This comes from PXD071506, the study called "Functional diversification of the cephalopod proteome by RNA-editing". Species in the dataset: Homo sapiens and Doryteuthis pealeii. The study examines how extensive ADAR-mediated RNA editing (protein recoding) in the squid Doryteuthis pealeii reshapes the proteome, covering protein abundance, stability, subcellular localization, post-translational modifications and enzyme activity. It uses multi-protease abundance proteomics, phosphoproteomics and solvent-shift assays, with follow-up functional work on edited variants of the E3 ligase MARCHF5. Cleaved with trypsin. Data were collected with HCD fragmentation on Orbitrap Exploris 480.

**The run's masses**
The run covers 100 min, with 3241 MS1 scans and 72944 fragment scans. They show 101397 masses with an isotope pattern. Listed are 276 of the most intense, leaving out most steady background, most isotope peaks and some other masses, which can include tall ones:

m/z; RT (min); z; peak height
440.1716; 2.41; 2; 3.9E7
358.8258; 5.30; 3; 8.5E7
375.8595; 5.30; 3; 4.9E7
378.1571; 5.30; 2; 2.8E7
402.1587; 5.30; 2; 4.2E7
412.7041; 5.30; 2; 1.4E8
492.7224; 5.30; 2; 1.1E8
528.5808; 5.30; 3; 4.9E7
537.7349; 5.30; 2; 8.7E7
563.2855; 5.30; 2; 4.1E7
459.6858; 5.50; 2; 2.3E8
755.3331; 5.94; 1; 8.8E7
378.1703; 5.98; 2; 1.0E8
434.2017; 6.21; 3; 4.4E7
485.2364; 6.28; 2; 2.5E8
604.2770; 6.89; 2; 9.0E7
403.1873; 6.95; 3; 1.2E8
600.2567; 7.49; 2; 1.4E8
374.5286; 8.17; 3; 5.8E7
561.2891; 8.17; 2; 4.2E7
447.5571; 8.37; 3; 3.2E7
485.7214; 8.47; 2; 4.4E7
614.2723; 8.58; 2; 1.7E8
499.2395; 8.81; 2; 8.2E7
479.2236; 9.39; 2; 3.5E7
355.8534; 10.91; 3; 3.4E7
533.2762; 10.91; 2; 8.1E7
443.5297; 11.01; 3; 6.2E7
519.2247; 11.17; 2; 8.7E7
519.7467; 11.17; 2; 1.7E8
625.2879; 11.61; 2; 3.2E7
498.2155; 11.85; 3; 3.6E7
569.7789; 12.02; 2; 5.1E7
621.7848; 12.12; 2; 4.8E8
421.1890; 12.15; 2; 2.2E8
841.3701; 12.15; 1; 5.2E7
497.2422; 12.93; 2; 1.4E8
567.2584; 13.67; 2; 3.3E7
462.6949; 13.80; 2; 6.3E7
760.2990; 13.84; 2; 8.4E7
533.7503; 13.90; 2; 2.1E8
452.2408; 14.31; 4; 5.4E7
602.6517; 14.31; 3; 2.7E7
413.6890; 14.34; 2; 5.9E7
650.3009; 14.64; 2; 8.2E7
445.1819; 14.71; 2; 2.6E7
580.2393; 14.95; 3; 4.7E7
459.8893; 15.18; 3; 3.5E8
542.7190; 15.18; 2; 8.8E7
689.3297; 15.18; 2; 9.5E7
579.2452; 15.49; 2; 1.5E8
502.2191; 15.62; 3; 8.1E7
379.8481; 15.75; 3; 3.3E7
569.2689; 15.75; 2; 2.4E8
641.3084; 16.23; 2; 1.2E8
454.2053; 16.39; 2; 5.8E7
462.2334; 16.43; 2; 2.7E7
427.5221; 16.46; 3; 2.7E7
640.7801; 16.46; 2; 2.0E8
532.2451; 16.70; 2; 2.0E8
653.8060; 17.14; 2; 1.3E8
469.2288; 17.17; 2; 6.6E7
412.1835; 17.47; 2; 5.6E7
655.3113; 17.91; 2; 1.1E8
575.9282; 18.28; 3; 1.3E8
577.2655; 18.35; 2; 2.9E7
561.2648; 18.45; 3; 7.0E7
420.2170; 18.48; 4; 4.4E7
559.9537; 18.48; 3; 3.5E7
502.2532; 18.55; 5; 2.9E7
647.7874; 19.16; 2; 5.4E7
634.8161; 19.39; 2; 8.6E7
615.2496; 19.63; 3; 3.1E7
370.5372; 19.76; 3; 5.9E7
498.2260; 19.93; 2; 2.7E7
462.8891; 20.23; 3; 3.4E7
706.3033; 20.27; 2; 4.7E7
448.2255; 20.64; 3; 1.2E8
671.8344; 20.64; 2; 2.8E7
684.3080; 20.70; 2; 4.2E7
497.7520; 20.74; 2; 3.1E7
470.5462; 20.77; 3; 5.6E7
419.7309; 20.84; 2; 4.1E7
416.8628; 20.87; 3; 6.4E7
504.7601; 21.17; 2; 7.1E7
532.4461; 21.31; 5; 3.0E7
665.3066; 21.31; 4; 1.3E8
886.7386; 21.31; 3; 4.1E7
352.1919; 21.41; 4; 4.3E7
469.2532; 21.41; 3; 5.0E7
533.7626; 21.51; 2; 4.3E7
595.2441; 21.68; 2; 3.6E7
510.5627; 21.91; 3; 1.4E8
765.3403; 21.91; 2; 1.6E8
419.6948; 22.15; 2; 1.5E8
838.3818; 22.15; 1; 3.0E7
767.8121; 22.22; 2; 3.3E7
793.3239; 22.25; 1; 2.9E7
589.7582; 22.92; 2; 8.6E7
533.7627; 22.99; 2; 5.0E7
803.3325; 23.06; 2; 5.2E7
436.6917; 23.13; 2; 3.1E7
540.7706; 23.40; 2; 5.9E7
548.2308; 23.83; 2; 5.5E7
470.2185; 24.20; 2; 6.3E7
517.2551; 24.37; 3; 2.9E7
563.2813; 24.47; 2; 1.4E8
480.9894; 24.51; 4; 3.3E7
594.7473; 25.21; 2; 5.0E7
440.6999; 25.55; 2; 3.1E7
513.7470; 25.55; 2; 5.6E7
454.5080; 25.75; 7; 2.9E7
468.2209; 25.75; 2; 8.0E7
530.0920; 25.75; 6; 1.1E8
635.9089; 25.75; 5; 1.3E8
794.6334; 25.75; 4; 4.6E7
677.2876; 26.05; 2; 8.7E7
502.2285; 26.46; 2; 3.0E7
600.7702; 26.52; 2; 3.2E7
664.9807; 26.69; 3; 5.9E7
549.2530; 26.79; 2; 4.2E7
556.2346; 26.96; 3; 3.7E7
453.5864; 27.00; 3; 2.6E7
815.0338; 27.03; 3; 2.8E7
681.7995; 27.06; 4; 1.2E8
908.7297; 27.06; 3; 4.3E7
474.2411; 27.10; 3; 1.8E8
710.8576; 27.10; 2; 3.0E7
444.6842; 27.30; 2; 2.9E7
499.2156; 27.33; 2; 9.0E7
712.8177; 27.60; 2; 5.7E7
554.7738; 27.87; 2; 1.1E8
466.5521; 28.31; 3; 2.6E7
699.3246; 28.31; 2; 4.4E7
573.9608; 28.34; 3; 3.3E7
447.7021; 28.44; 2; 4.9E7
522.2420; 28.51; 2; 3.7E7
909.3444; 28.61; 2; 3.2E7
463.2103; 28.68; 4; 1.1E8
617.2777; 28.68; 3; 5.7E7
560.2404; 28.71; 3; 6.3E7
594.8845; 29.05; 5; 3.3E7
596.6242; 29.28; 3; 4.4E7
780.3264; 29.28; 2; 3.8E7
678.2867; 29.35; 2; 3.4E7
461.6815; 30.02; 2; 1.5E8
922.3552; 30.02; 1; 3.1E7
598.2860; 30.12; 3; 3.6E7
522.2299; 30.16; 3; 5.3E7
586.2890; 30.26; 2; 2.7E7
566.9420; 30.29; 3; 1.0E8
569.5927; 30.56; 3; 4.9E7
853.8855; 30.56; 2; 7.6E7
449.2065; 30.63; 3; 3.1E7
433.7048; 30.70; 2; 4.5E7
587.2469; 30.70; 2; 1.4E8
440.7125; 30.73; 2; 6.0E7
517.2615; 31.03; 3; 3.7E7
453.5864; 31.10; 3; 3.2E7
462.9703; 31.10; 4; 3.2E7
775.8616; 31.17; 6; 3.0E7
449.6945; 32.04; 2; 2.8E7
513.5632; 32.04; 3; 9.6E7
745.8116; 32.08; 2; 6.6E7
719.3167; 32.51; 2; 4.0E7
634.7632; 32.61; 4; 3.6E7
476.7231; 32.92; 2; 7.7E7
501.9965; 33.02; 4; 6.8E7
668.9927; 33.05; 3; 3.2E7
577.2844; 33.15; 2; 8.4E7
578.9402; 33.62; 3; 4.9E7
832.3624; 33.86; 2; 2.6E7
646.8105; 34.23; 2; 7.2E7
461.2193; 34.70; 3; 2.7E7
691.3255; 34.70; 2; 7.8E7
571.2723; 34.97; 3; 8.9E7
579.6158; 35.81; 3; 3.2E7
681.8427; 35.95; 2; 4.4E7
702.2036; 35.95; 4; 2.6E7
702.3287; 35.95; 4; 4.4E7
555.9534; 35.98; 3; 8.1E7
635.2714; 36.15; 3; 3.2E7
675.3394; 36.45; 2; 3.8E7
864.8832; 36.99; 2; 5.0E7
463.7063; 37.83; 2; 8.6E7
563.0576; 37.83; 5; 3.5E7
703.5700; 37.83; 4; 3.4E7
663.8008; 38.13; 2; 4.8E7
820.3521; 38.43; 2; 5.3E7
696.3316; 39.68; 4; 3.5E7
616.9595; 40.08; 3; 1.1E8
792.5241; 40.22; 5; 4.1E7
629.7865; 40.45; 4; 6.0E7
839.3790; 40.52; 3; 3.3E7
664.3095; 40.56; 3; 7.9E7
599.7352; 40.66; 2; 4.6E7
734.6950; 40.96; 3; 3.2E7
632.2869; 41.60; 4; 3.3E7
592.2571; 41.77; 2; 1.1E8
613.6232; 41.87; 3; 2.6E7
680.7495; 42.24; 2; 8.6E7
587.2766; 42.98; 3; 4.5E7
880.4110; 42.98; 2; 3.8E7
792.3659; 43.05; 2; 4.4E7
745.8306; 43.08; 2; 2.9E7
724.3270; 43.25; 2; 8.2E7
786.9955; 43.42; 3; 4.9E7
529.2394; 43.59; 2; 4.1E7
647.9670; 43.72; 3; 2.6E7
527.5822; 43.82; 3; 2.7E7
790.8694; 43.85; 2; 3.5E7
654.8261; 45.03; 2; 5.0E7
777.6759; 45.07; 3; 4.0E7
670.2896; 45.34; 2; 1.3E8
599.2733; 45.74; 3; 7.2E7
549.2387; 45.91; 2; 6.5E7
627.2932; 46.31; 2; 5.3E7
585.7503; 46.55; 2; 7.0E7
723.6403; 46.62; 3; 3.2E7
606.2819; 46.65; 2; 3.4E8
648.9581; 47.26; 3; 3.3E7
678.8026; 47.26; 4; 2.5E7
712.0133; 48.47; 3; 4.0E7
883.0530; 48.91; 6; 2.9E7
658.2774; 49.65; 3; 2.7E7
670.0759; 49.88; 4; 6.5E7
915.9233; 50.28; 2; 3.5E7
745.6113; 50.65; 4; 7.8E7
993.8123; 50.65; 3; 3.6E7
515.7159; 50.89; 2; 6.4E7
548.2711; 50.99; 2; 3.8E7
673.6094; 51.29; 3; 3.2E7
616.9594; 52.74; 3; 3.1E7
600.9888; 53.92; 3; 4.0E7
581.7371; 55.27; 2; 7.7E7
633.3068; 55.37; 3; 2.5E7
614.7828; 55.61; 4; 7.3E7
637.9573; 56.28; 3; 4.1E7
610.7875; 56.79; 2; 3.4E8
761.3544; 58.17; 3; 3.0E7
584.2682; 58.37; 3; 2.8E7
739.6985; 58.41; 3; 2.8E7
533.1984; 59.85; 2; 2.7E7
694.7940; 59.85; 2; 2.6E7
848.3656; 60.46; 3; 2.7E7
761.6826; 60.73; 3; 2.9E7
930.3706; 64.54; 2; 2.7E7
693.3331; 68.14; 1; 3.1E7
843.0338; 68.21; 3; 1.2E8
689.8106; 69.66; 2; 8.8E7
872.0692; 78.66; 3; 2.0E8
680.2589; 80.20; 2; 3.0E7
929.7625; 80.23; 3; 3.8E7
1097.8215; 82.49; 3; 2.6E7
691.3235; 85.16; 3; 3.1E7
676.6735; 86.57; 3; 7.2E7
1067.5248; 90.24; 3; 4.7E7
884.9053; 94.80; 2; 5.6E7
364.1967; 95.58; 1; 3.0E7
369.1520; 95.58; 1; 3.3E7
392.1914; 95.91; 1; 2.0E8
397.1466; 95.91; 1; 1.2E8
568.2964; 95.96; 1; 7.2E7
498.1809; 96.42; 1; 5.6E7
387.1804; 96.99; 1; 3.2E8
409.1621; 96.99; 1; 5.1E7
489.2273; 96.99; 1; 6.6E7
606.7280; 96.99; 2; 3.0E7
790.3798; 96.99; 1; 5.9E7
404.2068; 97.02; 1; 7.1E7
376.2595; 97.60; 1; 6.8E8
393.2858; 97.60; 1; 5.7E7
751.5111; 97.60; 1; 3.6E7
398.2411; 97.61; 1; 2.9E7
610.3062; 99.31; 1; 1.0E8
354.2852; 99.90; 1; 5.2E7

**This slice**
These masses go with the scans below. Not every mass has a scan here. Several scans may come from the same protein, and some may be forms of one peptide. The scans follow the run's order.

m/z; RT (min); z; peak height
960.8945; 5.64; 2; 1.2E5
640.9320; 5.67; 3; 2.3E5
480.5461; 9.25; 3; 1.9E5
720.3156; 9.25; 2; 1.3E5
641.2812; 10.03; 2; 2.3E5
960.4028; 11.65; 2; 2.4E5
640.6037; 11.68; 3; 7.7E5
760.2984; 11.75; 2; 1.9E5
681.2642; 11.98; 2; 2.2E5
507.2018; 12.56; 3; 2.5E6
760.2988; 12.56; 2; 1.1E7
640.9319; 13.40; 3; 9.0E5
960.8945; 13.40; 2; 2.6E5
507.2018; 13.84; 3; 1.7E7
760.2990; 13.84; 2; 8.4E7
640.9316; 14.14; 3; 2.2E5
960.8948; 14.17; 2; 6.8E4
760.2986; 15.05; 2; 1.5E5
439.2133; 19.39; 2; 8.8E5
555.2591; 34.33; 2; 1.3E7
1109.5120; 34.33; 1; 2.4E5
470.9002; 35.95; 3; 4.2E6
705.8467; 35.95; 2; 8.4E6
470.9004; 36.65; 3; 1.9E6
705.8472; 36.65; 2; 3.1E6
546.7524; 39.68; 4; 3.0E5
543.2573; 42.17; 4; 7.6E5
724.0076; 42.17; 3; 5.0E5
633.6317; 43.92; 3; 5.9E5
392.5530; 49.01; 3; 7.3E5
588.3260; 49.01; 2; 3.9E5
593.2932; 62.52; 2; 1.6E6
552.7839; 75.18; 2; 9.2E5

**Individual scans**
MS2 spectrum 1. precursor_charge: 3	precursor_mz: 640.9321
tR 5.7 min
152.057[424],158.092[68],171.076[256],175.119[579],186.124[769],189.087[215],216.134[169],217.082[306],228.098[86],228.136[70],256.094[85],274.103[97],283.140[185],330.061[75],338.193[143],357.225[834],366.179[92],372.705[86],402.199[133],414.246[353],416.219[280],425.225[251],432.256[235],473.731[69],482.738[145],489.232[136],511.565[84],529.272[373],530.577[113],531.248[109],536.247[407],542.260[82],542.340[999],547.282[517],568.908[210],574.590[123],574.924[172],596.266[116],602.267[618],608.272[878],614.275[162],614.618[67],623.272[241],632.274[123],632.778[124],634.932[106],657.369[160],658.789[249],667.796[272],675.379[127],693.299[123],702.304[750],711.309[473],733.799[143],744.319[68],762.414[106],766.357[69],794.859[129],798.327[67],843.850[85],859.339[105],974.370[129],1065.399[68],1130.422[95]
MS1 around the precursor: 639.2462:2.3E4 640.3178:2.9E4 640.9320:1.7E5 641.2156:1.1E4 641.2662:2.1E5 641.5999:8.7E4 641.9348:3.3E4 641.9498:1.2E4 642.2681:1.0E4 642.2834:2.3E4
Candidate: T[Phospho]N[Deamidated]GKSASDDDSSKDGTVR [0.90]
Source protein: Neurofilament protein (NF220, Q25388, Doryteuthis pealeii)
Explained peaks:
mz,ion
158.092,y1-17
175.119,y1
186.124,int. GK
216.134,int. KS
256.094,b3-98
274.103,int. ASD
338.193,y6(2+)
357.225,y3-18
372.705,y7-18(2+)
402.199,int. KDGT
414.246,y4-18
416.219,y8-18(2+)
425.225,y8(2+)
432.256,y4
473.731,y9-18(2+)
482.738,y9(2+)
529.272,y5-18
531.248,y10-18(2+)
542.260,b6-98
547.282,y5
608.272,precursor-98(3+)
632.274,y12-18(2+)
632.778,y12-18(2+) M+1
634.932,precursor-18(3+)
657.369,y6-18
667.796,y13-18(2+)
675.379,y6
711.309,y14-18(2+)
744.319,b8-98
762.414,y7
859.339,b9-98
974.370,b10-98

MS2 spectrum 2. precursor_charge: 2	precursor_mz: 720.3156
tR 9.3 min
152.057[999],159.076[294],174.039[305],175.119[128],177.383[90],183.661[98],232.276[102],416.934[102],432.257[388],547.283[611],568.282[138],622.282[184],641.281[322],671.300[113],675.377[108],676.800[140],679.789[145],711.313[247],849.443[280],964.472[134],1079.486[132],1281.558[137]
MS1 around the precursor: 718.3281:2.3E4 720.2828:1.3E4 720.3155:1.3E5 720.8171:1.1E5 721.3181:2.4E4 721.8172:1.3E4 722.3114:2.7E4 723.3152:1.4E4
Against scan 1, this peptide measures about 481.16 Da lighter. Shared peaks include that scan's y1, y4, y5 and y6.
Candidate: SASDDDSSKDGTVR [0.99]
Source protein: Neurofilament protein (NF220, Q25388, Doryteuthis pealeii)
Explained peaks:
mz,ion
159.076,b2
175.119,y1
432.257,y4
547.283,y5
641.281,y12(2+)
675.377,y6
676.800,y13(2+)
711.313,precursor-18(2+)
849.443,y8
964.472,y9
1281.558,y12

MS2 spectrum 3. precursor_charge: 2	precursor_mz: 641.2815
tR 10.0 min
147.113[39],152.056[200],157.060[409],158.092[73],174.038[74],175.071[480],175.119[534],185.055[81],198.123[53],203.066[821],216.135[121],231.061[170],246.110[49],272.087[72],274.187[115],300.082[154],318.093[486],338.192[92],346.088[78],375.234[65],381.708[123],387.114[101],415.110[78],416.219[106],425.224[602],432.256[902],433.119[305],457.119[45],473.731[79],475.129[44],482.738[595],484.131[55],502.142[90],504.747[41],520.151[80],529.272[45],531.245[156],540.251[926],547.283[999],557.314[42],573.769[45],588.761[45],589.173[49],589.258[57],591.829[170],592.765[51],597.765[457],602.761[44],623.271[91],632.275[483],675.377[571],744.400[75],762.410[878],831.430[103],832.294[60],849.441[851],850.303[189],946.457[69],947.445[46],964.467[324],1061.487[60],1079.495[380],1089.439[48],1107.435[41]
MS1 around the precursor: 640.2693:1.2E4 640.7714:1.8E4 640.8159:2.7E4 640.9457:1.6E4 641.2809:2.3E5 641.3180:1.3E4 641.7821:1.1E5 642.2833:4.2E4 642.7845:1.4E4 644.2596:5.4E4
Compared with scan 2, this peptide measures about 158.07 Da lighter. The peaks in common include that scan's y1, y4, y5, y6, y8 and y9. Moved by the same mass, divided by the ion's charge: that scan's y13(2+) to 597.765 (y11(2+) here).
Candidate: SDDDSSKDGTVR [0.99]
Source protein: Neurofilament protein (NF220, Q25388, Doryteuthis pealeii)
Explained peaks:
mz,ion
158.092,y1-17
175.071,a2
175.119,y1
185.055,b2-18
198.123,int. SK-18
203.066,b2
216.135,int. SK
231.061,int. DD
274.187,y2
300.082,b3-18
318.093,b3
338.192,y6(2+)
346.088,int. DDD
375.234,y3
381.708,y7(2+)
415.110,b4-18
416.219,y8-18(2+)
425.224,y8(2+)
432.256,y4
433.119,b4
473.731,y9-18(2+)
482.738,y9(2+)
502.142,b5-18
520.151,b5
529.272,y5-18
531.245,y10-18(2+)
540.251,y10(2+)
547.283,y5
588.761,y11-18(2+)
589.173,b6-18
589.258,y11-18(2+) M+1
597.765,y11(2+)
632.275,precursor-18(2+)
675.377,y6
744.400,y7-18
762.410,y7
831.430,y8-18
832.294,b8-18
849.441,y8
850.303,b8
946.457,y9-18
947.445,y9-17
964.467,y9
1061.487,y10-18
1079.495,y10
1089.439,b11-18
1107.435,b11

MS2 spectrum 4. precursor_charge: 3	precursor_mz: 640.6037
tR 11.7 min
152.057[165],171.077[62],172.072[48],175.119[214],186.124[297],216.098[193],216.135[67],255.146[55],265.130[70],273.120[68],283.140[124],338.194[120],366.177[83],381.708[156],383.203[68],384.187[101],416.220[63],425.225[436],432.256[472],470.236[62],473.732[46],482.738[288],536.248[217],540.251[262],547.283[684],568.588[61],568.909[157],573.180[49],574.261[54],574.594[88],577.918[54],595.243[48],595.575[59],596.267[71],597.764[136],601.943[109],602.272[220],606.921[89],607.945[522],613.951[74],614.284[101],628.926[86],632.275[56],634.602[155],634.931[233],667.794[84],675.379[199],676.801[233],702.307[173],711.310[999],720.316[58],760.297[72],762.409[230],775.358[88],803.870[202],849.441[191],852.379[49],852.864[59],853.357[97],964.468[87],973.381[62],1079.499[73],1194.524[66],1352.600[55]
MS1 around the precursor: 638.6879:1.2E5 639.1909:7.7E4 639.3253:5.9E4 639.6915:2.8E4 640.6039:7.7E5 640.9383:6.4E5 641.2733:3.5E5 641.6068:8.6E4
Compared with scan 1, the neutral mass is about 0.99 Da lighter. Shared peaks include scan 1's y1, y4, y5, y6, y6(2+), y7, y8(2+) and y9(2+).
Candidate: TNGKSAS[Phospho]DDDSSKDGTVR [0.70]; TNGKS[Phospho]ASDDDSSKDGTVR [0.30]
Source protein: Neurofilament protein (NF220, Q25388, Doryteuthis pealeii)
Explained peaks (top candidate):
mz,ion
172.072,int. NG
175.119,y1
186.124,int. GK
216.098,b2
216.135,int. KS
273.120,b3
338.194,y6(2+)
381.708,y7(2+)
383.203,b4-18
384.187,b4-17
416.220,y8-18(2+)
425.225,y8(2+)
432.256,y4
470.236,b5-18
473.732,y9-18(2+)
482.738,y9(2+)
540.251,y10(2+)
547.283,y5
568.909,y16(3+)
597.764,y11(2+)
606.921,y17(3+)
607.945,precursor-98(3+)
632.275,y12-98(2+)
634.602,precursor-18(3+)
634.931,precursor-17(3+)
667.794,y13-98(2+)
675.379,y6
711.310,y14-98(2+)
760.297,y14(2+)
762.409,y7
775.358,y15-98(2+)
803.870,y16-98(2+)
849.441,y8
852.864,y16(2+)
964.468,y9
973.381,b10-98
1079.499,y10
1194.524,y11

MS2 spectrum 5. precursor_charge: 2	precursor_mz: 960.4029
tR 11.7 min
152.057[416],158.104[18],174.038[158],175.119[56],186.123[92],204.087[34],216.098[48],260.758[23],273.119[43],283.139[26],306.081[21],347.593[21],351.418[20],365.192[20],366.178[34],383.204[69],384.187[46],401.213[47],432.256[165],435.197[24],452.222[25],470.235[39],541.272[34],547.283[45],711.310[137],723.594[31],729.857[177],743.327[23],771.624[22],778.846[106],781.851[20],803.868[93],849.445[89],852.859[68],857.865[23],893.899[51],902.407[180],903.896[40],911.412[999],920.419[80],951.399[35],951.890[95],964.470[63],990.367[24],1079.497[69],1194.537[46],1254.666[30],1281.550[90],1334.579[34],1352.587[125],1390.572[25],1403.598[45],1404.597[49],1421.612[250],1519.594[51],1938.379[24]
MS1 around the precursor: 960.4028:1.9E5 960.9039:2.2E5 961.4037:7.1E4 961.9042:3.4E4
Against scan 1, the neutral mass is about 0.98 Da lighter. The peaks in common include scan 1's y1, y4 and y5.
Candidate: TNGKS[Phospho]ASDDDSSKDGTVR [0.98]
Source protein: Neurofilament protein (NF220, Q25388, Doryteuthis pealeii)
Explained peaks:
mz,ion
175.119,y1
186.123,int. GK
216.098,b2
273.119,b3
383.204,b4-18
384.187,b4-17
401.213,b4
432.256,y4
470.235,b5-98
541.272,b6-98
547.283,y5
711.310,y14-98(2+)
743.327,b8-98
803.868,y16-98(2+)
849.445,y8
852.859,y16(2+)
911.412,precursor-98(2+)
951.399,precursor-18(2+)
951.890,precursor-17(2+)
964.470,y9
1079.497,y10
1194.537,y11
1281.550,y12
1334.579,y13-18
1352.587,y13
1390.572,b14-98
1421.612,y14-98
1519.594,y14

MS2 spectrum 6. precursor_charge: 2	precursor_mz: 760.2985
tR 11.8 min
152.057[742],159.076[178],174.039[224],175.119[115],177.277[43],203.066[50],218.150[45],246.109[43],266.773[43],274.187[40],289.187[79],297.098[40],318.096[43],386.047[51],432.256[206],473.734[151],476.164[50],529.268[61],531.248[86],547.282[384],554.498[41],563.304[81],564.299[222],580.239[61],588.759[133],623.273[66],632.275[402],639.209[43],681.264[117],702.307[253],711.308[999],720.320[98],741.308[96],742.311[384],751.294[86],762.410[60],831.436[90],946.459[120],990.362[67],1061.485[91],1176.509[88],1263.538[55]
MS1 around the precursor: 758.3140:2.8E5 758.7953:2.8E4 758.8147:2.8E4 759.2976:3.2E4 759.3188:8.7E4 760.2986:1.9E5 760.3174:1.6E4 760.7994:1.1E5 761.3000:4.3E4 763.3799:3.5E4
Relative to scan 2, the neutral mass is about 79.97 Da heavier. Shared peaks include that scan's b2, y1, y4 and y5. Shifted by that mass, divided by the ion's charge: scan 2's y12(2+) to 681.264.
Candidate: SASDDDS[Phospho]SKDGTVR [0.98]
Source protein: Neurofilament protein (NF220, Q25388, Doryteuthis pealeii)
Explained peaks:
mz,ion
159.076,b2
175.119,y1
203.066,int. SD
246.109,b3
274.187,y2
432.256,y4
473.734,y9-98(2+)
476.164,b5
529.268,y5-18
531.248,y10-98(2+)
547.282,y5
580.239,y10(2+)
588.759,y11-98(2+)
632.275,y12-98(2+)
681.264,y12(2+)
711.308,precursor-98(2+)
751.294,precursor-18(2+)
762.410,y7
831.436,y8-98
946.459,y9-98
990.362,b10-98
1061.485,y10-98
1176.509,y11-98
1263.538,y12-98

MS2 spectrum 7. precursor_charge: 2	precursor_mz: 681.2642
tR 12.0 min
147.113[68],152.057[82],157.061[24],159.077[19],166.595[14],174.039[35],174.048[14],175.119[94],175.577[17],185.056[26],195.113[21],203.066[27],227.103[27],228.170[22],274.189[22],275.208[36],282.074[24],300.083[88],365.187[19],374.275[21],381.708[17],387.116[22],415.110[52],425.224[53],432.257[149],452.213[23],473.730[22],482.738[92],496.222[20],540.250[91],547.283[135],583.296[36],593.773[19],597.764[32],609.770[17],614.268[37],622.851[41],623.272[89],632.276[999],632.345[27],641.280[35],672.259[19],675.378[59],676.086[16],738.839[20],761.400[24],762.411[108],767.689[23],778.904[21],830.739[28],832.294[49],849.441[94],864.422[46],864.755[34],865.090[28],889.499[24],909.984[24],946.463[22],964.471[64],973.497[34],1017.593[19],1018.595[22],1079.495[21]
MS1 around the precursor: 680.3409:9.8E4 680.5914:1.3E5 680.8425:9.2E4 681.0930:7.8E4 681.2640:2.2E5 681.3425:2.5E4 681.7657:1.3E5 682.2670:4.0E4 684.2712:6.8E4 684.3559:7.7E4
Compared with scan 3, this peptide measures about 79.97 Da heavier. Recurring here: that scan's y7(2+), y8, y8(2+), y9, y9(2+), y10, y10(2+) and y11(2+).
Candidate: S[Phospho]DDDSSKDGTVR [0.99]
Source protein: Neurofilament protein (NF220, Q25388, Doryteuthis pealeii)
Explained peaks:
mz,ion
159.077,int. GT
175.119,y1
185.056,b2-98
203.066,int. DS
274.189,y2
300.083,b3-98
381.708,y7(2+)
415.110,b4-98
425.224,y8(2+)
432.257,y4
473.730,y9-18(2+)
482.738,y9(2+)
540.250,y10(2+)
547.283,y5
597.764,y11(2+)
632.276,precursor-98(2+)
672.259,precursor-18(2+)
675.378,y6
762.411,y7
832.294,b8-98
849.441,y8
946.463,y9-18
964.471,y9
1079.495,y10

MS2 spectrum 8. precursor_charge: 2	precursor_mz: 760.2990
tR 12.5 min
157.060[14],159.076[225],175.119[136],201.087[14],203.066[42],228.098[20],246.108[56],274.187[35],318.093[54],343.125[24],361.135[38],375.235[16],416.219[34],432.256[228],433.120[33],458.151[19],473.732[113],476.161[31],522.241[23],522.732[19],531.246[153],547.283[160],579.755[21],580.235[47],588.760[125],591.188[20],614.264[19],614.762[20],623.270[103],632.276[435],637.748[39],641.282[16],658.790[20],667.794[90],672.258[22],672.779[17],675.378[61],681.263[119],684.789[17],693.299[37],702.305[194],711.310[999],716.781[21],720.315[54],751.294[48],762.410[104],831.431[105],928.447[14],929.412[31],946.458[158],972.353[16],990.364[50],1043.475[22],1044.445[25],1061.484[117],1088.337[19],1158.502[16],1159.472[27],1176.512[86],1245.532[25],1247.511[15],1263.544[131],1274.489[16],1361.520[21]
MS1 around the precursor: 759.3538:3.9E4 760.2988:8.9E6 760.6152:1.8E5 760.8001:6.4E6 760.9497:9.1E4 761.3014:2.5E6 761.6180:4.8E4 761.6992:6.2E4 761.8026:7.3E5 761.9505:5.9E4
The same precursor as scan 6. The peaks in common include scan 6's b5, y1, y2, y4, y5, y7, y10(2+) and y12(2+).
Candidate: SASDDDS[Phospho]SKDGTVR [0.98]
Source protein: Neurofilament protein (NF220, Q25388, Doryteuthis pealeii)
Explained peaks:
mz,ion
159.076,b2
175.119,y1
203.066,int. SD
228.098,b3-18
246.108,b3
274.187,y2
318.093,int. SDD
343.125,b4-18
361.135,b4
375.235,y3
416.219,y8-98(2+)
432.256,y4
433.120,int. SDDD
458.151,b5-18
473.732,y9-98(2+)
476.161,b5
531.246,y10-98(2+)
547.283,y5
580.235,y10(2+)
588.760,y11-98(2+)
591.188,b6
632.276,y12-98(2+)
637.748,y11(2+)
667.794,y13-98(2+)
672.258,y12-18(2+)
675.378,y6
681.263,y12(2+)
711.310,precursor-98(2+)
716.781,y13(2+)
751.294,precursor-18(2+)
762.410,y7
831.431,y8-98
929.412,y8
946.458,y9-98
990.364,b10-98
1061.484,y10-98
1088.337,b10
1176.512,y11-98
1247.511,b13-98
1263.544,y12-98
1274.489,y11
1361.520,y12

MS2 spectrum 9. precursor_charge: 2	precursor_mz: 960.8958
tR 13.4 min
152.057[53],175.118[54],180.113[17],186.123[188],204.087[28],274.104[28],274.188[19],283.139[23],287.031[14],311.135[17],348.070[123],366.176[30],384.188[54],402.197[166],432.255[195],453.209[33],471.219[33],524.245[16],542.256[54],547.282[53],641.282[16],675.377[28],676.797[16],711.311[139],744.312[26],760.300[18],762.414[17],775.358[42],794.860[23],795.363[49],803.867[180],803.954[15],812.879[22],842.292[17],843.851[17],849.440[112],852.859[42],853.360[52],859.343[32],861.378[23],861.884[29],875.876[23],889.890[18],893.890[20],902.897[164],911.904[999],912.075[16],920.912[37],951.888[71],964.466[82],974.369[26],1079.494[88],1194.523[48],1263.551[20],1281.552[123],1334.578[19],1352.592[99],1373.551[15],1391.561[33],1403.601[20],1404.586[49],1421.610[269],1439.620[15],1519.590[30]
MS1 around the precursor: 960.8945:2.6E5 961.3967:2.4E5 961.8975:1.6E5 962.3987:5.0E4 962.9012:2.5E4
Same neutral mass as scan 1, at another charge, but 8 min later. A modification may sit on another residue here, which would move the fragments between the two sites. Recurring here: scan 1's y1, y4, y5, y6 and y7.
Candidate: TN[Deamidated]GKS[Phospho]ASDDDSSKDGTVR [0.90]
Source protein: Neurofilament protein (NF220, Q25388, Doryteuthis pealeii)
Explained peaks:
mz,ion
175.118,y1
186.123,int. GK
274.104,b3
274.188,y2
384.188,b4-18
402.197,b4
432.255,y4
471.219,b5-98
542.256,b6-98
547.282,y5
641.282,y12(2+)
675.377,y6
676.797,y13(2+)
711.311,y14-98(2+)
744.312,b8-98
760.300,y14(2+)
762.414,y7
775.358,y15-98(2+)
803.867,y16-98(2+)
842.292,b8
843.851,y16-18(2+)
849.440,y8
852.859,y16(2+)
853.360,y16(2+) M+1
859.343,b9-98
861.378,y17-98(2+)
861.884,y17-98(2+) M+1
911.904,precursor-98(2+)
951.888,precursor-18(2+)
964.466,y9
974.369,b10-98
1079.494,y10
1194.523,y11
1263.551,y12-18
1281.552,y12
1334.578,y13-18
1352.592,y13
1391.561,b14-98
1421.610,y14-98
1519.590,y14

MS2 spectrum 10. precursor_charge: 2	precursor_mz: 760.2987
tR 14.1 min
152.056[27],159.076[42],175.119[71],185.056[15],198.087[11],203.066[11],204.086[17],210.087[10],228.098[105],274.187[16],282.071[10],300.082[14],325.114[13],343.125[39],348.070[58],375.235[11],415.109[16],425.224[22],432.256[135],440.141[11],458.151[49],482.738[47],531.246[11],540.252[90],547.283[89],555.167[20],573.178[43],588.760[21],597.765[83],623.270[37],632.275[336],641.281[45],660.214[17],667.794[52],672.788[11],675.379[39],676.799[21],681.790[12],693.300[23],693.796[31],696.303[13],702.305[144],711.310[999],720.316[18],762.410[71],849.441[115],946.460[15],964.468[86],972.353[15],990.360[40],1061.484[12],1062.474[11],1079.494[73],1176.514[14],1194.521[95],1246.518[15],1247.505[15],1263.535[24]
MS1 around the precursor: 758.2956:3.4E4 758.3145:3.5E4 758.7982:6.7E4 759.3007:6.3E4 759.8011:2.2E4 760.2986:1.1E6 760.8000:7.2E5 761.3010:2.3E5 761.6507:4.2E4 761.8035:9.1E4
The same precursor as scan 6, but 2 min later. A modification may sit on another residue here, which would move the fragments between the two sites. Recurring here: scan 6's b2, y1, y2, y4, y5 and y7.
Candidate: SAS[Phospho]DDDSSKDGTVR [0.98]
Source protein: Neurofilament protein (NF220, Q25388, Doryteuthis pealeii)
Explained peaks:
mz,ion
159.076,b2
175.119,y1
185.056,int. DS-18
203.066,int. DS
228.098,b3-98
274.187,y2
343.125,b4-98
375.235,y3
425.224,y8(2+)
432.256,y4
458.151,b5-98
482.738,y9(2+)
531.246,y10-18(2+)
540.252,y10(2+)
547.283,y5
588.760,y11-18(2+)
597.765,y11(2+)
632.275,y12-98(2+)
660.214,b7-98
667.794,y13-98(2+)
675.379,y6
711.310,precursor-98(2+)
762.410,y7
849.441,y8
946.460,y9-18
964.468,y9
990.360,b10-98
1061.484,y10-18
1062.474,y10-17
1079.494,y10
1176.514,y11-18
1194.521,y11
1247.505,b13-98
1263.535,y12-98

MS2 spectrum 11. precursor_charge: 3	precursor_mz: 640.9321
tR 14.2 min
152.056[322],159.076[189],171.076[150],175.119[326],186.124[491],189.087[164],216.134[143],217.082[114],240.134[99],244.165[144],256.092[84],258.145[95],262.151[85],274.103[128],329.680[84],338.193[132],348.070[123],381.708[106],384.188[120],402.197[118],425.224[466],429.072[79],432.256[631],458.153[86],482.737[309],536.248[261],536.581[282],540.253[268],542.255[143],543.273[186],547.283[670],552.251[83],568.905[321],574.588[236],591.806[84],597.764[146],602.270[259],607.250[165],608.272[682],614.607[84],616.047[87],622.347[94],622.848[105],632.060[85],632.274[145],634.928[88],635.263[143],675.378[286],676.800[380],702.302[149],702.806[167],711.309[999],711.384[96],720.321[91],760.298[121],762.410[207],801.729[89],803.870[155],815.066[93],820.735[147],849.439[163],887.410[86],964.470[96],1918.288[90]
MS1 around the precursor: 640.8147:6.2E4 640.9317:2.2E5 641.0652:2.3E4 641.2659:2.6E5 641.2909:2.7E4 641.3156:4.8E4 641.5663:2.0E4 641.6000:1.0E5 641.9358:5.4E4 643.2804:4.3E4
The same precursor as scan 1, but 9 min later. A modification may sit on another residue here, which would move the fragments between the two sites. Recurring here: that scan's y1, y4, y5, y6, y6(2+), y7, y8(2+) and y9(2+).
Candidate: TN[Deamidated]GKS[Phospho]ASDDDSSKDGTVR [0.90]
Source protein: Neurofilament protein (NF220, Q25388, Doryteuthis pealeii)
Explained peaks:
mz,ion
159.076,int. AS
175.119,y1
186.124,int. GK
189.087,a2
216.134,int. SK
217.082,b2
240.134,int. GTV-18
256.092,b3-18
258.145,int. GTV
274.103,b3
329.680,y6-17(2+)
338.193,y6(2+)
381.708,y7(2+)
384.188,b4-18
402.197,b4
425.224,y8(2+)
432.256,y4
482.737,y9(2+)
540.253,y10(2+)
542.255,b6-98
547.283,y5
568.905,y16(3+)
597.764,y11(2+)
607.250,y17(3+)
608.272,precursor-98(3+)
632.274,y12-18(2+)
634.928,precursor-18(3+)
635.263,precursor-18(3+) M+1
675.378,y6
676.800,y13(2+)
711.309,y14-98(2+)
760.298,y14(2+)
762.410,y7
803.870,y16-98(2+)
849.439,y8
964.470,y9

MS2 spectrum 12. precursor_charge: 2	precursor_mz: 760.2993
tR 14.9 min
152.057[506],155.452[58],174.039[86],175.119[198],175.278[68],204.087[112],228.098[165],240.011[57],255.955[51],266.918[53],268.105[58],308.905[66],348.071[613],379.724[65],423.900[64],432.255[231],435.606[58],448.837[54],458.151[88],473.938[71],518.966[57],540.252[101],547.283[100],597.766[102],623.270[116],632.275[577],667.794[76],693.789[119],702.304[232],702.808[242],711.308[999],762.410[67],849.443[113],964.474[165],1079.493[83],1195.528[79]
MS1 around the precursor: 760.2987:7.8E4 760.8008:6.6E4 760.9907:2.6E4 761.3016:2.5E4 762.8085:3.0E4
The same precursor as scan 8, but 2 min later. A modification may sit on another residue here, which would move the fragments between the two sites. The peaks in common include that scan's y1, y4, y5 and y7.
Candidate: SAS[Phospho]DDDSSKDGTVR [0.98]
Source protein: Neurofilament protein (NF220, Q25388, Doryteuthis pealeii)
Explained peaks:
mz,ion
175.119,y1
228.098,b3-98
432.255,y4
458.151,b5-98
540.252,y10(2+)
547.283,y5
597.766,y11(2+)
632.275,y12-98(2+)
667.794,y13-98(2+)
711.308,precursor-98(2+)
762.410,y7
849.443,y8
964.474,y9
1079.493,y10

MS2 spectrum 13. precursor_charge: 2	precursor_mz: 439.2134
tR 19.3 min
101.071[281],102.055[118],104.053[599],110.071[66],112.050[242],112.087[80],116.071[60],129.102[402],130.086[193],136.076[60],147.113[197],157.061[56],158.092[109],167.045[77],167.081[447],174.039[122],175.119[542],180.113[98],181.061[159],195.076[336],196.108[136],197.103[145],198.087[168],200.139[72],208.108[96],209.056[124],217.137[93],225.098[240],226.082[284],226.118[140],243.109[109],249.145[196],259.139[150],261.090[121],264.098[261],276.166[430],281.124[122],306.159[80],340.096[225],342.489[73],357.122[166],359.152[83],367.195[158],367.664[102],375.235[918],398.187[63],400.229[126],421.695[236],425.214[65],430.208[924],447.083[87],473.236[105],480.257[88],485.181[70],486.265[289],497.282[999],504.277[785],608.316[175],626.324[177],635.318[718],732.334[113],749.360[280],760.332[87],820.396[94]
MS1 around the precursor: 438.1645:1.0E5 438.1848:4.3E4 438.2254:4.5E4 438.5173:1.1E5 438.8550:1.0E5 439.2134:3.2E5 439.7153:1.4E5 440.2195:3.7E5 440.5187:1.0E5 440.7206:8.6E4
Candidate: QNMEVTR [0.98]
Source protein: Neurofilament protein (NF220, Q25388, Doryteuthis pealeii)
Explained peaks:
mz,ion
101.071,a1
102.055,Imm-E
104.053,Imm-M
112.087,Imm-R-17
158.092,y1-17
175.119,y1
225.098,b2-18
226.082,b2-17
243.109,b2
259.139,y2-17
261.090,int. ME
276.166,y2
357.122,b3-17
375.235,y3
430.208,precursor-18(2+)
485.181,b4-18
486.265,y4-18
504.277,y4
635.318,y5
732.334,y6-17
749.360,y6

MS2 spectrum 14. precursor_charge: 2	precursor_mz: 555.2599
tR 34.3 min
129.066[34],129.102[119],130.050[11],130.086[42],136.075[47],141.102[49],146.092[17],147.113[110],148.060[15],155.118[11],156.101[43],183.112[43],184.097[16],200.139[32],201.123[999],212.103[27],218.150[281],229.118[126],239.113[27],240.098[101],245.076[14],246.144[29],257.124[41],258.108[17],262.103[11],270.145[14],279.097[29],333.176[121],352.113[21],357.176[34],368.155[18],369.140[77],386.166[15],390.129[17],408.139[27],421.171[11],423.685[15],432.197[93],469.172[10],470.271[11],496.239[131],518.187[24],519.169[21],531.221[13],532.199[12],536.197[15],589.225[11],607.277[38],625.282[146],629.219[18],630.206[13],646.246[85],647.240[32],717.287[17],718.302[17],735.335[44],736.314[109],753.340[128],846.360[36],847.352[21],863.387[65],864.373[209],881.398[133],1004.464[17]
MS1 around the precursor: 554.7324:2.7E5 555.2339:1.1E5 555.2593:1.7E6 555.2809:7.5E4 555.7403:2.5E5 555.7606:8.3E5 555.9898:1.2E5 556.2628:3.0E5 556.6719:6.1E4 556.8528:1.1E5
Candidate: DIQQEYDAK [0.99]
Source protein: Neurofilament protein (NF220, Q25388, Doryteuthis pealeii)
Explained peaks:
mz,ion
129.102,y1-18
130.086,y1-17
136.075,Imm-Y
147.113,y1
200.139,y2-18
201.123,a2
218.150,y2
229.118,b2
240.098,int. QE-18
257.124,int. QQ
258.108,int. QE
279.097,int. YD
333.176,y3
357.176,b3
368.155,int. QQE-18
386.166,int. QQE
390.129,int. EYD-18
408.139,int. EYD
421.171,int. QEY
432.197,y7-18(2+)
496.239,y4
536.197,int. QEYD
607.277,y5-18
625.282,y5
735.335,y6-18
736.314,y6-17
753.340,y6
863.387,y7-18
864.373,y7-17
881.398,y7

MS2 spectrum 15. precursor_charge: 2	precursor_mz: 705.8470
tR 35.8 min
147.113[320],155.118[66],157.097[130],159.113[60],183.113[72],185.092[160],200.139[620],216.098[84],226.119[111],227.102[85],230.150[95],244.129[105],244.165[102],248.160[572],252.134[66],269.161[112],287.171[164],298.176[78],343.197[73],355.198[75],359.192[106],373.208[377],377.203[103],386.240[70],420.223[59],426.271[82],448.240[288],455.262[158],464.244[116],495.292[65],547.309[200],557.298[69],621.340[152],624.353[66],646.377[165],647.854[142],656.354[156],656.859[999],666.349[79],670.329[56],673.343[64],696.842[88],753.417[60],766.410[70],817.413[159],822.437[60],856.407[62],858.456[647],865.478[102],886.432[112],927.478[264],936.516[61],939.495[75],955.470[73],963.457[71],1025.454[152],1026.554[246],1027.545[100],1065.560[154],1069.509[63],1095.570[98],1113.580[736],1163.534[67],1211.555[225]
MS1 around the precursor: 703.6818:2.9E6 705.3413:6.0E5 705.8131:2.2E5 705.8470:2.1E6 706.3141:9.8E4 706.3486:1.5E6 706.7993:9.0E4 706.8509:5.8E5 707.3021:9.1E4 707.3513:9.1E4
Candidate: AKSVS[Phospho]PDVVAETK [0.99]
Source protein: Neurofilament protein (NF220, Q25388, Doryteuthis pealeii)
Explained peaks:
mz,ion
147.113,y1
183.113,b2-17
200.139,b2
230.150,y2-18
248.160,y2
269.161,b3-18
287.171,b3
359.192,y3-18
377.203,y3
386.240,b4
448.240,y4
455.262,b5-98
464.244,y9-98(2+)
547.309,y5
557.298,y11-98(2+)
621.340,y12-98(2+)
646.377,y6
656.859,precursor-98(2+)
670.329,y12(2+)
696.842,precursor-18(2+)
766.410,b8-98
858.456,y8
865.478,b9-98
927.478,y9-98
936.516,b10-98
963.457,b9
1025.454,y9
1026.554,y10-98
1065.560,b11-98
1113.580,y11-98
1163.534,b11
1211.555,y11

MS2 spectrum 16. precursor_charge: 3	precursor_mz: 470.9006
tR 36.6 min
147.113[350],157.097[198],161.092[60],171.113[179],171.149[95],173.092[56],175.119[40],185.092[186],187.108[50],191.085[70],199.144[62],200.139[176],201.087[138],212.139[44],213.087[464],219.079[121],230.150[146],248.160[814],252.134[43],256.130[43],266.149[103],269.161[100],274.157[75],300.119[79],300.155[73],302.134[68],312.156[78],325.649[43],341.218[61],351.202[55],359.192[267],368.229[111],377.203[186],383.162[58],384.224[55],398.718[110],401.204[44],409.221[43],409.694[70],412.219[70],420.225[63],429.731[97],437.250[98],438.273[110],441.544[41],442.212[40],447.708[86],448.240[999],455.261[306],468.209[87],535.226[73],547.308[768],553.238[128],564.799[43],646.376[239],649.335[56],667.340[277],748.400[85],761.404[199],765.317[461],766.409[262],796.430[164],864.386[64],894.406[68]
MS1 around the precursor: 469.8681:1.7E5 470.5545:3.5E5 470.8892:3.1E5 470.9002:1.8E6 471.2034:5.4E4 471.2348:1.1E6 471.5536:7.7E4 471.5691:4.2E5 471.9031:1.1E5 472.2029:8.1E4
The same neutral mass as scan 15, at another charge. A modification may sit on another residue here, which would move the fragments between the two sites. Recurring here: scan 15's b2, y1, y2, y3, y4, y5 and y6.
Candidate: AKS[Phospho]VSPDVVAETK [0.85]; AKSVS[Phospho]PDVVAETK [0.10]
Source protein: Neurofilament protein (NF220, Q25388, Doryteuthis pealeii)
Explained peaks (top candidate):
mz,ion
147.113,y1
157.097,int. SP-28
171.113,int. VA
171.149,int. VV-28
173.092,int. AE-28
185.092,int. SP
187.108,int. VS
199.144,int. VV
200.139,b2
201.087,int. AE
213.087,int. PD
230.150,y2-18
248.160,y2
269.161,b3-98
274.157,y5(2+)
300.119,int. SPD
300.155,int. VAE
302.134,int. AET
312.156,int. PDV
325.649,b6(2+)
359.192,y3-18
368.229,b4-98
377.203,y3
383.162,b7(2+)
401.204,int. VAET
429.731,y8(2+)
448.240,y4
455.261,b5-98
535.226,b5-18
547.308,y5
553.238,b5
646.376,y6
667.340,b7-98
761.404,y7
765.317,b7
766.409,b8-98
864.386,b8

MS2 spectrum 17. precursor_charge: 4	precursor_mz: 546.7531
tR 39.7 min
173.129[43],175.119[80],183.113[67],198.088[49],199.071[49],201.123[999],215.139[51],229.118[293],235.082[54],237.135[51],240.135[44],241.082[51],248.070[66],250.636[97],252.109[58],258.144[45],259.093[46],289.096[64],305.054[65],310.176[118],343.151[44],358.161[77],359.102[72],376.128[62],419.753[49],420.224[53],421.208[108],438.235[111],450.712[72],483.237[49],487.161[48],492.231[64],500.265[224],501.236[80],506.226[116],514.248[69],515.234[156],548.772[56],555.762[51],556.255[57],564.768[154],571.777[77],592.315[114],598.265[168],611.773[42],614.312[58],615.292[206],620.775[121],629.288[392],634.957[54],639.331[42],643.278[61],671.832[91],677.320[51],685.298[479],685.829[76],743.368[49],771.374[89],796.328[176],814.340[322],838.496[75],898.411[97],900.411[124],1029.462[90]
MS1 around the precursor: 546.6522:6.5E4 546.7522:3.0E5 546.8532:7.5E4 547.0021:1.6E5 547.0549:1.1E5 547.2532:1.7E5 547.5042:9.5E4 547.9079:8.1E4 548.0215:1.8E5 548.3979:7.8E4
Candidate: DLEEKDRQNELESC[Carbamidomethyl]QYK [0.99]
Source protein: Neurofilament protein (NF220, Q25388, Doryteuthis pealeii)
Explained peaks:
mz,ion
201.123,a2
229.118,b2
240.135,int. EK-18
241.082,int. EE-18
248.070,int. SC[Carbamidomethyl]
258.144,int. EK
259.093,int. EE
289.096,int. C[Carbamidomethyl]Q
310.176,y2
343.151,y5(2+)
358.161,b3
376.128,int. SC[Carbamidomethyl]Q
420.224,y3-18
421.208,y3-17
438.235,y3
555.762,b9-18(2+)
556.255,b9-17(2+)
564.768,b9(2+)
598.265,y4
615.292,b5
620.775,b10-17(2+)
629.288,b10(2+)
677.320,b11-17(2+)
685.298,y5
685.829,b11(2+)
796.328,y6-18
814.340,y6

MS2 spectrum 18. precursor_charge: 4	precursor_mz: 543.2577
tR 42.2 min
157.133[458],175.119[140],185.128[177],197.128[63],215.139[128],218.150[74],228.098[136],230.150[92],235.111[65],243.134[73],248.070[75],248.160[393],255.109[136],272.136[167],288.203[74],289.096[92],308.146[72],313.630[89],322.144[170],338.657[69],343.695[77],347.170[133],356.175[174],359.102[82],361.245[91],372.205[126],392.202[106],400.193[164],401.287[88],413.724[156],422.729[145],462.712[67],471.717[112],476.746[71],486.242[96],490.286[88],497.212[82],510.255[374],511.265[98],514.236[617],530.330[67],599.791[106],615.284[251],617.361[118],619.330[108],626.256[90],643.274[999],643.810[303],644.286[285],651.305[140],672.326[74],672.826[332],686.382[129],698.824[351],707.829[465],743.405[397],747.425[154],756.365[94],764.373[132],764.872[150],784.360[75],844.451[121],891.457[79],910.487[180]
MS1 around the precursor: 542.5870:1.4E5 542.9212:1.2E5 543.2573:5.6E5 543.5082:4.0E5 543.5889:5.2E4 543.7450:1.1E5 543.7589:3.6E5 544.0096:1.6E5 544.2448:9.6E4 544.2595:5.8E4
Candidate: DRQNELESC[Carbamidomethyl]QYKEEITK [0.99]
Source protein: Neurofilament protein (NF220, Q25388, Doryteuthis pealeii)
Explained peaks:
mz,ion
197.128,int. IT-18
215.139,int. IT
230.150,y2-18
243.134,int. EL
248.070,int. SC[Carbamidomethyl]
248.160,y2
255.109,b2-17
272.136,b2
289.096,int. C[Carbamidomethyl]Q
313.630,b5-17(2+)
322.144,b5(2+)
361.245,y3
400.193,b3
486.242,a4
490.286,y4
497.212,b4-17
511.265,y8-17(2+)
514.236,b4
599.791,y9(2+)
615.284,a5
619.330,y5
626.256,b5-17
643.274,b5
698.824,y11-18(2+)
707.829,y11(2+)
747.425,y6
756.365,b6
764.373,y12(2+)
764.872,y12(2+) M+1
910.487,y7

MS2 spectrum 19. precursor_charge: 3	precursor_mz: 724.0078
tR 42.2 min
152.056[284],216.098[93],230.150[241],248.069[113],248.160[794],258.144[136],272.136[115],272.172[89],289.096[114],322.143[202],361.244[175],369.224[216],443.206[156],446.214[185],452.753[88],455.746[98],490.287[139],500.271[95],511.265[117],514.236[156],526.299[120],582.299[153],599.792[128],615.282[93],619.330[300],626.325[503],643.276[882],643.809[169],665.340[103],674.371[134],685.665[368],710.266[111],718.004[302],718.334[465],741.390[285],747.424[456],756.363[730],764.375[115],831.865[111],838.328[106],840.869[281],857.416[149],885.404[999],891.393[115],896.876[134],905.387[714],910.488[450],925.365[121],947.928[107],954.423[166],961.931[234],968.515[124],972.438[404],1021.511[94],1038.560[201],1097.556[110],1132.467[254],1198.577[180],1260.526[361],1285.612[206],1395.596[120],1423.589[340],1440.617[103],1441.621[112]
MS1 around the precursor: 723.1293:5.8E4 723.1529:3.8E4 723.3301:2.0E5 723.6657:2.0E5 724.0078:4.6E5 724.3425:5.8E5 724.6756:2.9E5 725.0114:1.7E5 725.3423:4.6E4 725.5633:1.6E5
The same neutral mass as scan 18, in a different charge state and at about the same time. Shared peaks include scan 18's y2, y3, y4, y5, y6, y7, y9(2+) and y12(2+).
Candidate: DRQNELESC[Carbamidomethyl]QYKEEITK [0.98]
Source protein: Neurofilament protein (NF220, Q25388, Doryteuthis pealeii)
Explained peaks:
mz,ion
230.150,y2-18
248.069,int. SC[Carbamidomethyl]
248.160,y2
258.144,int. KE
272.136,b2
289.096,int. C[Carbamidomethyl]Q
322.143,b5(2+)
361.244,y3
443.206,b7(2+)
455.746,y7(2+)
490.287,y4
500.271,int. KEEI
511.265,y8-17(2+)
514.236,b4
599.792,y9(2+)
615.282,a5
619.330,y5
643.276,b5
685.665,y16(3+)
718.004,precursor-18(3+)
718.334,precursor-17(3+)
747.424,y6
756.363,b6
764.375,y12(2+)
831.865,b13-18(2+)
840.869,b13(2+)
857.416,a7
885.404,b7
896.876,b14-17(2+)
905.387,b14(2+)
910.488,y7
954.423,b8-18
961.931,b15(2+)
972.438,b8
1021.511,y8-17
1132.467,b9
1198.577,y9
1260.526,b10
1285.612,y10
1395.596,a11
1423.589,b11

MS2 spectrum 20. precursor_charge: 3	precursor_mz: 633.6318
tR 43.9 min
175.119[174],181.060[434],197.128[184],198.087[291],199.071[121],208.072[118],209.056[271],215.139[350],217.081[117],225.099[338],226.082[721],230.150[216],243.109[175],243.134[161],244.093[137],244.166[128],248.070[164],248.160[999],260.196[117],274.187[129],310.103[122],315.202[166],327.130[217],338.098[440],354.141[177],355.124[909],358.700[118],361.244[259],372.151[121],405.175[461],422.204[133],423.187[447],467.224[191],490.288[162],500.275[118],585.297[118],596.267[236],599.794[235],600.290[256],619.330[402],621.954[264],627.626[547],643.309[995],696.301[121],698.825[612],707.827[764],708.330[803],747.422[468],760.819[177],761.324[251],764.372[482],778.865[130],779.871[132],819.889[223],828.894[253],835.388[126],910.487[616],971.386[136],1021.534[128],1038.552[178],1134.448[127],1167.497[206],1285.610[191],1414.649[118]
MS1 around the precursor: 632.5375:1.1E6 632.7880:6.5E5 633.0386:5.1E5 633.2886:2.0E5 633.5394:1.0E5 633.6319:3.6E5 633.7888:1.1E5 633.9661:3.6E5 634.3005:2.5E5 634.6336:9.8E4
Against scan 19, the neutral mass is about 271.13 Da lighter. The peaks in common include that scan's y3, y4, y5, y6, y7, y9(2+), y10 and y12(2+). Moved by the same mass: scan 19's b4 to 243.109 (b2 here), b5 to 372.151 (b3 here).
Candidate: QNELESC[Carbamidomethyl]QYKEEITK [0.99]
Source protein: Neurofilament protein (NF220, Q25388, Doryteuthis pealeii)
Explained peaks:
mz,ion
197.128,int. IT-18
199.071,int. ES-18
215.139,int. IT
217.081,int. ES
225.099,b2-18
226.082,b2-17
230.150,y2-18
243.109,b2
243.134,int. EL
244.093,int. NE
248.070,int. SC[Carbamidomethyl]
248.160,y2
354.141,b3-18
355.124,b3-17
361.244,y3
372.151,b3
467.224,b4-18
490.288,y4
500.275,int. KEEI
596.267,b5-18
599.794,y9(2+)
600.290,y9(2+) M+1
619.330,y5
627.626,precursor-18(3+)
643.309,y10(2+)
696.301,b11-18(2+)
698.825,y11-18(2+)
707.827,y11(2+)
708.330,y11(2+) M+1
747.422,y6
760.819,b12-18(2+)
761.324,b12-18(2+) M+1
764.372,y12(2+)
819.889,y13-18(2+)
828.894,y13(2+)
910.487,y7
971.386,b8-18
1038.552,y8
1134.448,b9-18
1285.610,y10
1414.649,y11

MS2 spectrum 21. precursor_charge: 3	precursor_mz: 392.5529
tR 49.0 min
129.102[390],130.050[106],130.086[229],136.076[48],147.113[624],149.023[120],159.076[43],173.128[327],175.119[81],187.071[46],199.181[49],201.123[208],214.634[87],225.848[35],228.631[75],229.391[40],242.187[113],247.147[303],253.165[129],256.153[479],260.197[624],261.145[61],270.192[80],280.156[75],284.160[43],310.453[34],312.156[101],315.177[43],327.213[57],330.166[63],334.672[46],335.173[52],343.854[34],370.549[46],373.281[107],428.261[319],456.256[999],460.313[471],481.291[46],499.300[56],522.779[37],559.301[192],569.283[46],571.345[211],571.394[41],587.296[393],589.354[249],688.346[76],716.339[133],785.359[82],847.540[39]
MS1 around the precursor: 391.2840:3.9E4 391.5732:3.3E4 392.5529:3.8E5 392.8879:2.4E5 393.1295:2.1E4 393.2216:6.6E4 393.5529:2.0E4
Candidate: LRGEMESILK [0.99]
Source protein: Neurofilament protein (NF220, Q25388, Doryteuthis pealeii)
Explained peaks:
mz,ion
129.102,y1-18
130.086,y1-17
147.113,y1
159.076,int. GE-28
173.128,int. SI-28
187.071,int. GE
201.123,int. SI
228.631,b4(2+)
242.187,y2-18
253.165,b2-17
260.197,y2
270.192,b2
312.156,int. ESI-18
327.213,b3
330.166,int. ESI
373.281,y3
428.261,a4
456.256,b4
460.313,y4
522.779,y9-18(2+)
559.301,a5
569.283,b5-18
571.345,y5-18
587.296,b5
589.354,y5
688.346,a6
716.339,b6
785.359,b7-18

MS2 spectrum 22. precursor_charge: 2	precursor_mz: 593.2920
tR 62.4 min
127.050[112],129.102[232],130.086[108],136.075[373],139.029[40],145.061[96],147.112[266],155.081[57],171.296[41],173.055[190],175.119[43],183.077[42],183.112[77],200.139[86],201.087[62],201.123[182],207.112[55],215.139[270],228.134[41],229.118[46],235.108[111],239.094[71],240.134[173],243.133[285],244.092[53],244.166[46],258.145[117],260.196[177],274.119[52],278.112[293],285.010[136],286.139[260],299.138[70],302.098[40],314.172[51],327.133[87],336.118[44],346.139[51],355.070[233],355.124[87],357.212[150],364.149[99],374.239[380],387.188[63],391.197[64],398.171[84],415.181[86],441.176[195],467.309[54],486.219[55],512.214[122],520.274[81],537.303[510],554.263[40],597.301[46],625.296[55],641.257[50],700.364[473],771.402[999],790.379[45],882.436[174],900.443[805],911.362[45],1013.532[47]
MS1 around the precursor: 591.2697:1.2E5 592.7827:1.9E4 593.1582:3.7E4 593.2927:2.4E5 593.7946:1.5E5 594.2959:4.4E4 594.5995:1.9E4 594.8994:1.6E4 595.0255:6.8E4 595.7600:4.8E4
Candidate: GDIEAYYNLK [0.99]
Source protein: Neurofilament protein (NF220, Q25388, Doryteuthis pealeii)
Explained peaks:
mz,ion
129.102,y1-18
130.086,y1-17
136.075,Imm-Y
145.061,a2
147.112,y1
173.055,b2
183.077,int. EA-18
200.139,int. NL-28
201.087,int. EA
201.123,int. DI-28
207.112,int. AY-28
215.139,int. IE-28
228.134,int. NL
229.118,int. DI
235.108,int. AY
243.133,int. IE
258.145,a3
260.196,y2
278.112,int. YN
286.139,b3
299.138,int. YY-28
314.172,int. IEA
327.133,int. YY
346.139,int. EAY-18
357.212,y3-17
364.149,int. EAY
374.239,y3
387.188,a4
391.197,int. YNL
398.171,int. AYY
415.181,b4
441.176,int. YYN
486.219,b5
512.214,int. AYYN
520.274,y4-17
537.303,y4
554.263,int. YYNL
700.364,y5
771.402,y6
882.436,y7-18
900.443,y7
1013.532,y8

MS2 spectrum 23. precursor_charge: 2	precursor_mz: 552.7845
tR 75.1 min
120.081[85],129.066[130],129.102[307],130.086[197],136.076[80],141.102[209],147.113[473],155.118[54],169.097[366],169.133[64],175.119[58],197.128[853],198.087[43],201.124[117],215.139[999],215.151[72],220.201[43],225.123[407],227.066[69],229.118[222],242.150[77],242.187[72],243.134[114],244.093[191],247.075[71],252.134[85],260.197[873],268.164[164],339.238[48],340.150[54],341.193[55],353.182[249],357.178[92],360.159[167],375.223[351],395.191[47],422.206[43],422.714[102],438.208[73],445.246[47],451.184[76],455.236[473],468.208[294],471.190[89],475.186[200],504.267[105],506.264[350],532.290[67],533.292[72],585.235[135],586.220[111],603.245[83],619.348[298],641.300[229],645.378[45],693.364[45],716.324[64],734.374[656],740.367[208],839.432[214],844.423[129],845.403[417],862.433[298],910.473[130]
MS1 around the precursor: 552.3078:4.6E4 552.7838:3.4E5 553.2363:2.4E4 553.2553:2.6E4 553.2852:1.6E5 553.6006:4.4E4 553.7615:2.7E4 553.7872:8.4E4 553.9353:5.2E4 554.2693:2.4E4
Candidate: ELQDLMDIK [0.99]
Source protein: Neurofilament protein (NF220, Q25388, Doryteuthis pealeii)
Explained peaks:
mz,ion
129.102,y1-18
130.086,y1-17
147.113,y1
201.124,int. DL-28
215.139,a2
225.123,b2-18
229.118,int. DL
242.150,int. LQ
242.187,y2-18
243.134,b2
244.093,int. QD
247.075,int. MD
260.197,y2
353.182,b3-18
357.178,int. LQD
360.159,int. DLM
375.223,y3
422.714,y7-18(2+)
468.208,b4-18
475.186,int. DLMD
506.264,y4
619.348,y5
734.374,y6
844.423,y7-18
845.403,y7-17
862.433,y7

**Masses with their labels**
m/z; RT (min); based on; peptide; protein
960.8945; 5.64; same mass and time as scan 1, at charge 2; T[Phospho]N[Deamidated]GKSASDDDSSKDGTVR; NF220
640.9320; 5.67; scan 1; T[Phospho]N[Deamidated]GKSASDDDSSKDGTVR; NF220
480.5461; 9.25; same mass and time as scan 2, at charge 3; SASDDDSSKDGTVR; NF220
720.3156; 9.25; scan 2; SASDDDSSKDGTVR; NF220
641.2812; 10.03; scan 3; SDDDSSKDGTVR; NF220
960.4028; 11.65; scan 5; TNGKS[Phospho]ASDDDSSKDGTVR; NF220
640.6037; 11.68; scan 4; TNGKSAS[Phospho]DDDSSKDGTVR (site uncertain); NF220
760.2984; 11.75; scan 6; SASDDDS[Phospho]SKDGTVR; NF220
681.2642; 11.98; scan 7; S[Phospho]DDDSSKDGTVR; NF220
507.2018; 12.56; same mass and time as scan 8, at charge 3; SASDDDS[Phospho]SKDGTVR; NF220
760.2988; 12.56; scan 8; SASDDDS[Phospho]SKDGTVR; NF220
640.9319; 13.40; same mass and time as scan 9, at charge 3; TN[Deamidated]GKS[Phospho]ASDDDSSKDGTVR; NF220
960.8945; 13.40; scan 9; TN[Deamidated]GKS[Phospho]ASDDDSSKDGTVR; NF220
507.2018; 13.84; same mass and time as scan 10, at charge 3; SAS[Phospho]DDDSSKDGTVR; NF220
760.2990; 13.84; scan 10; SAS[Phospho]DDDSSKDGTVR; NF220
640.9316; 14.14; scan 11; TN[Deamidated]GKS[Phospho]ASDDDSSKDGTVR; NF220
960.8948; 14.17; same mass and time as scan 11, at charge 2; TN[Deamidated]GKS[Phospho]ASDDDSSKDGTVR; NF220
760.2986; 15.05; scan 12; SAS[Phospho]DDDSSKDGTVR; NF220
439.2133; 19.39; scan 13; QNMEVTR; NF220
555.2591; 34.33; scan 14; DIQQEYDAK; NF220
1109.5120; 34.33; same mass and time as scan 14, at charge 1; DIQQEYDAK; NF220
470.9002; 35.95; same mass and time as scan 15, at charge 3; AKSVS[Phospho]PDVVAETK; NF220
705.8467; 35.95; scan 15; AKSVS[Phospho]PDVVAETK; NF220
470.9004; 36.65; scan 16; AKS[Phospho]VSPDVVAETK (site uncertain); NF220
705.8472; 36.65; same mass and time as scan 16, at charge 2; AKS[Phospho]VSPDVVAETK (site uncertain); NF220
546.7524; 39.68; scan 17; DLEEKDRQNELESC[Carbamidomethyl]QYK; NF220
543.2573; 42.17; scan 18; DRQNELESC[Carbamidomethyl]QYKEEITK; NF220
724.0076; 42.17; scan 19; DRQNELESC[Carbamidomethyl]QYKEEITK; NF220
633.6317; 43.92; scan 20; QNELESC[Carbamidomethyl]QYKEEITK; NF220
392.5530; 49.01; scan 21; LRGEMESILK; NF220
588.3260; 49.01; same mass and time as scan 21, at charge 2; LRGEMESILK; NF220
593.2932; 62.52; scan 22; GDIEAYYNLK; NF220
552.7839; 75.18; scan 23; ELQDLMDIK; NF220

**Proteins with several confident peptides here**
- Scans 1, 2, 3, 4, 5, 6, 7, 8, 9, 10, 11, 12, 13, 14, 15, 16, 17, 18, 19, 20, 21, 22 and 23: 12 peptides of Neurofilament protein (NF220, Q25388, Doryteuthis pealeii). These scans cover residues 309-317, 323-332, 343-349, 388-428 and 471-501 of its 1200 residues.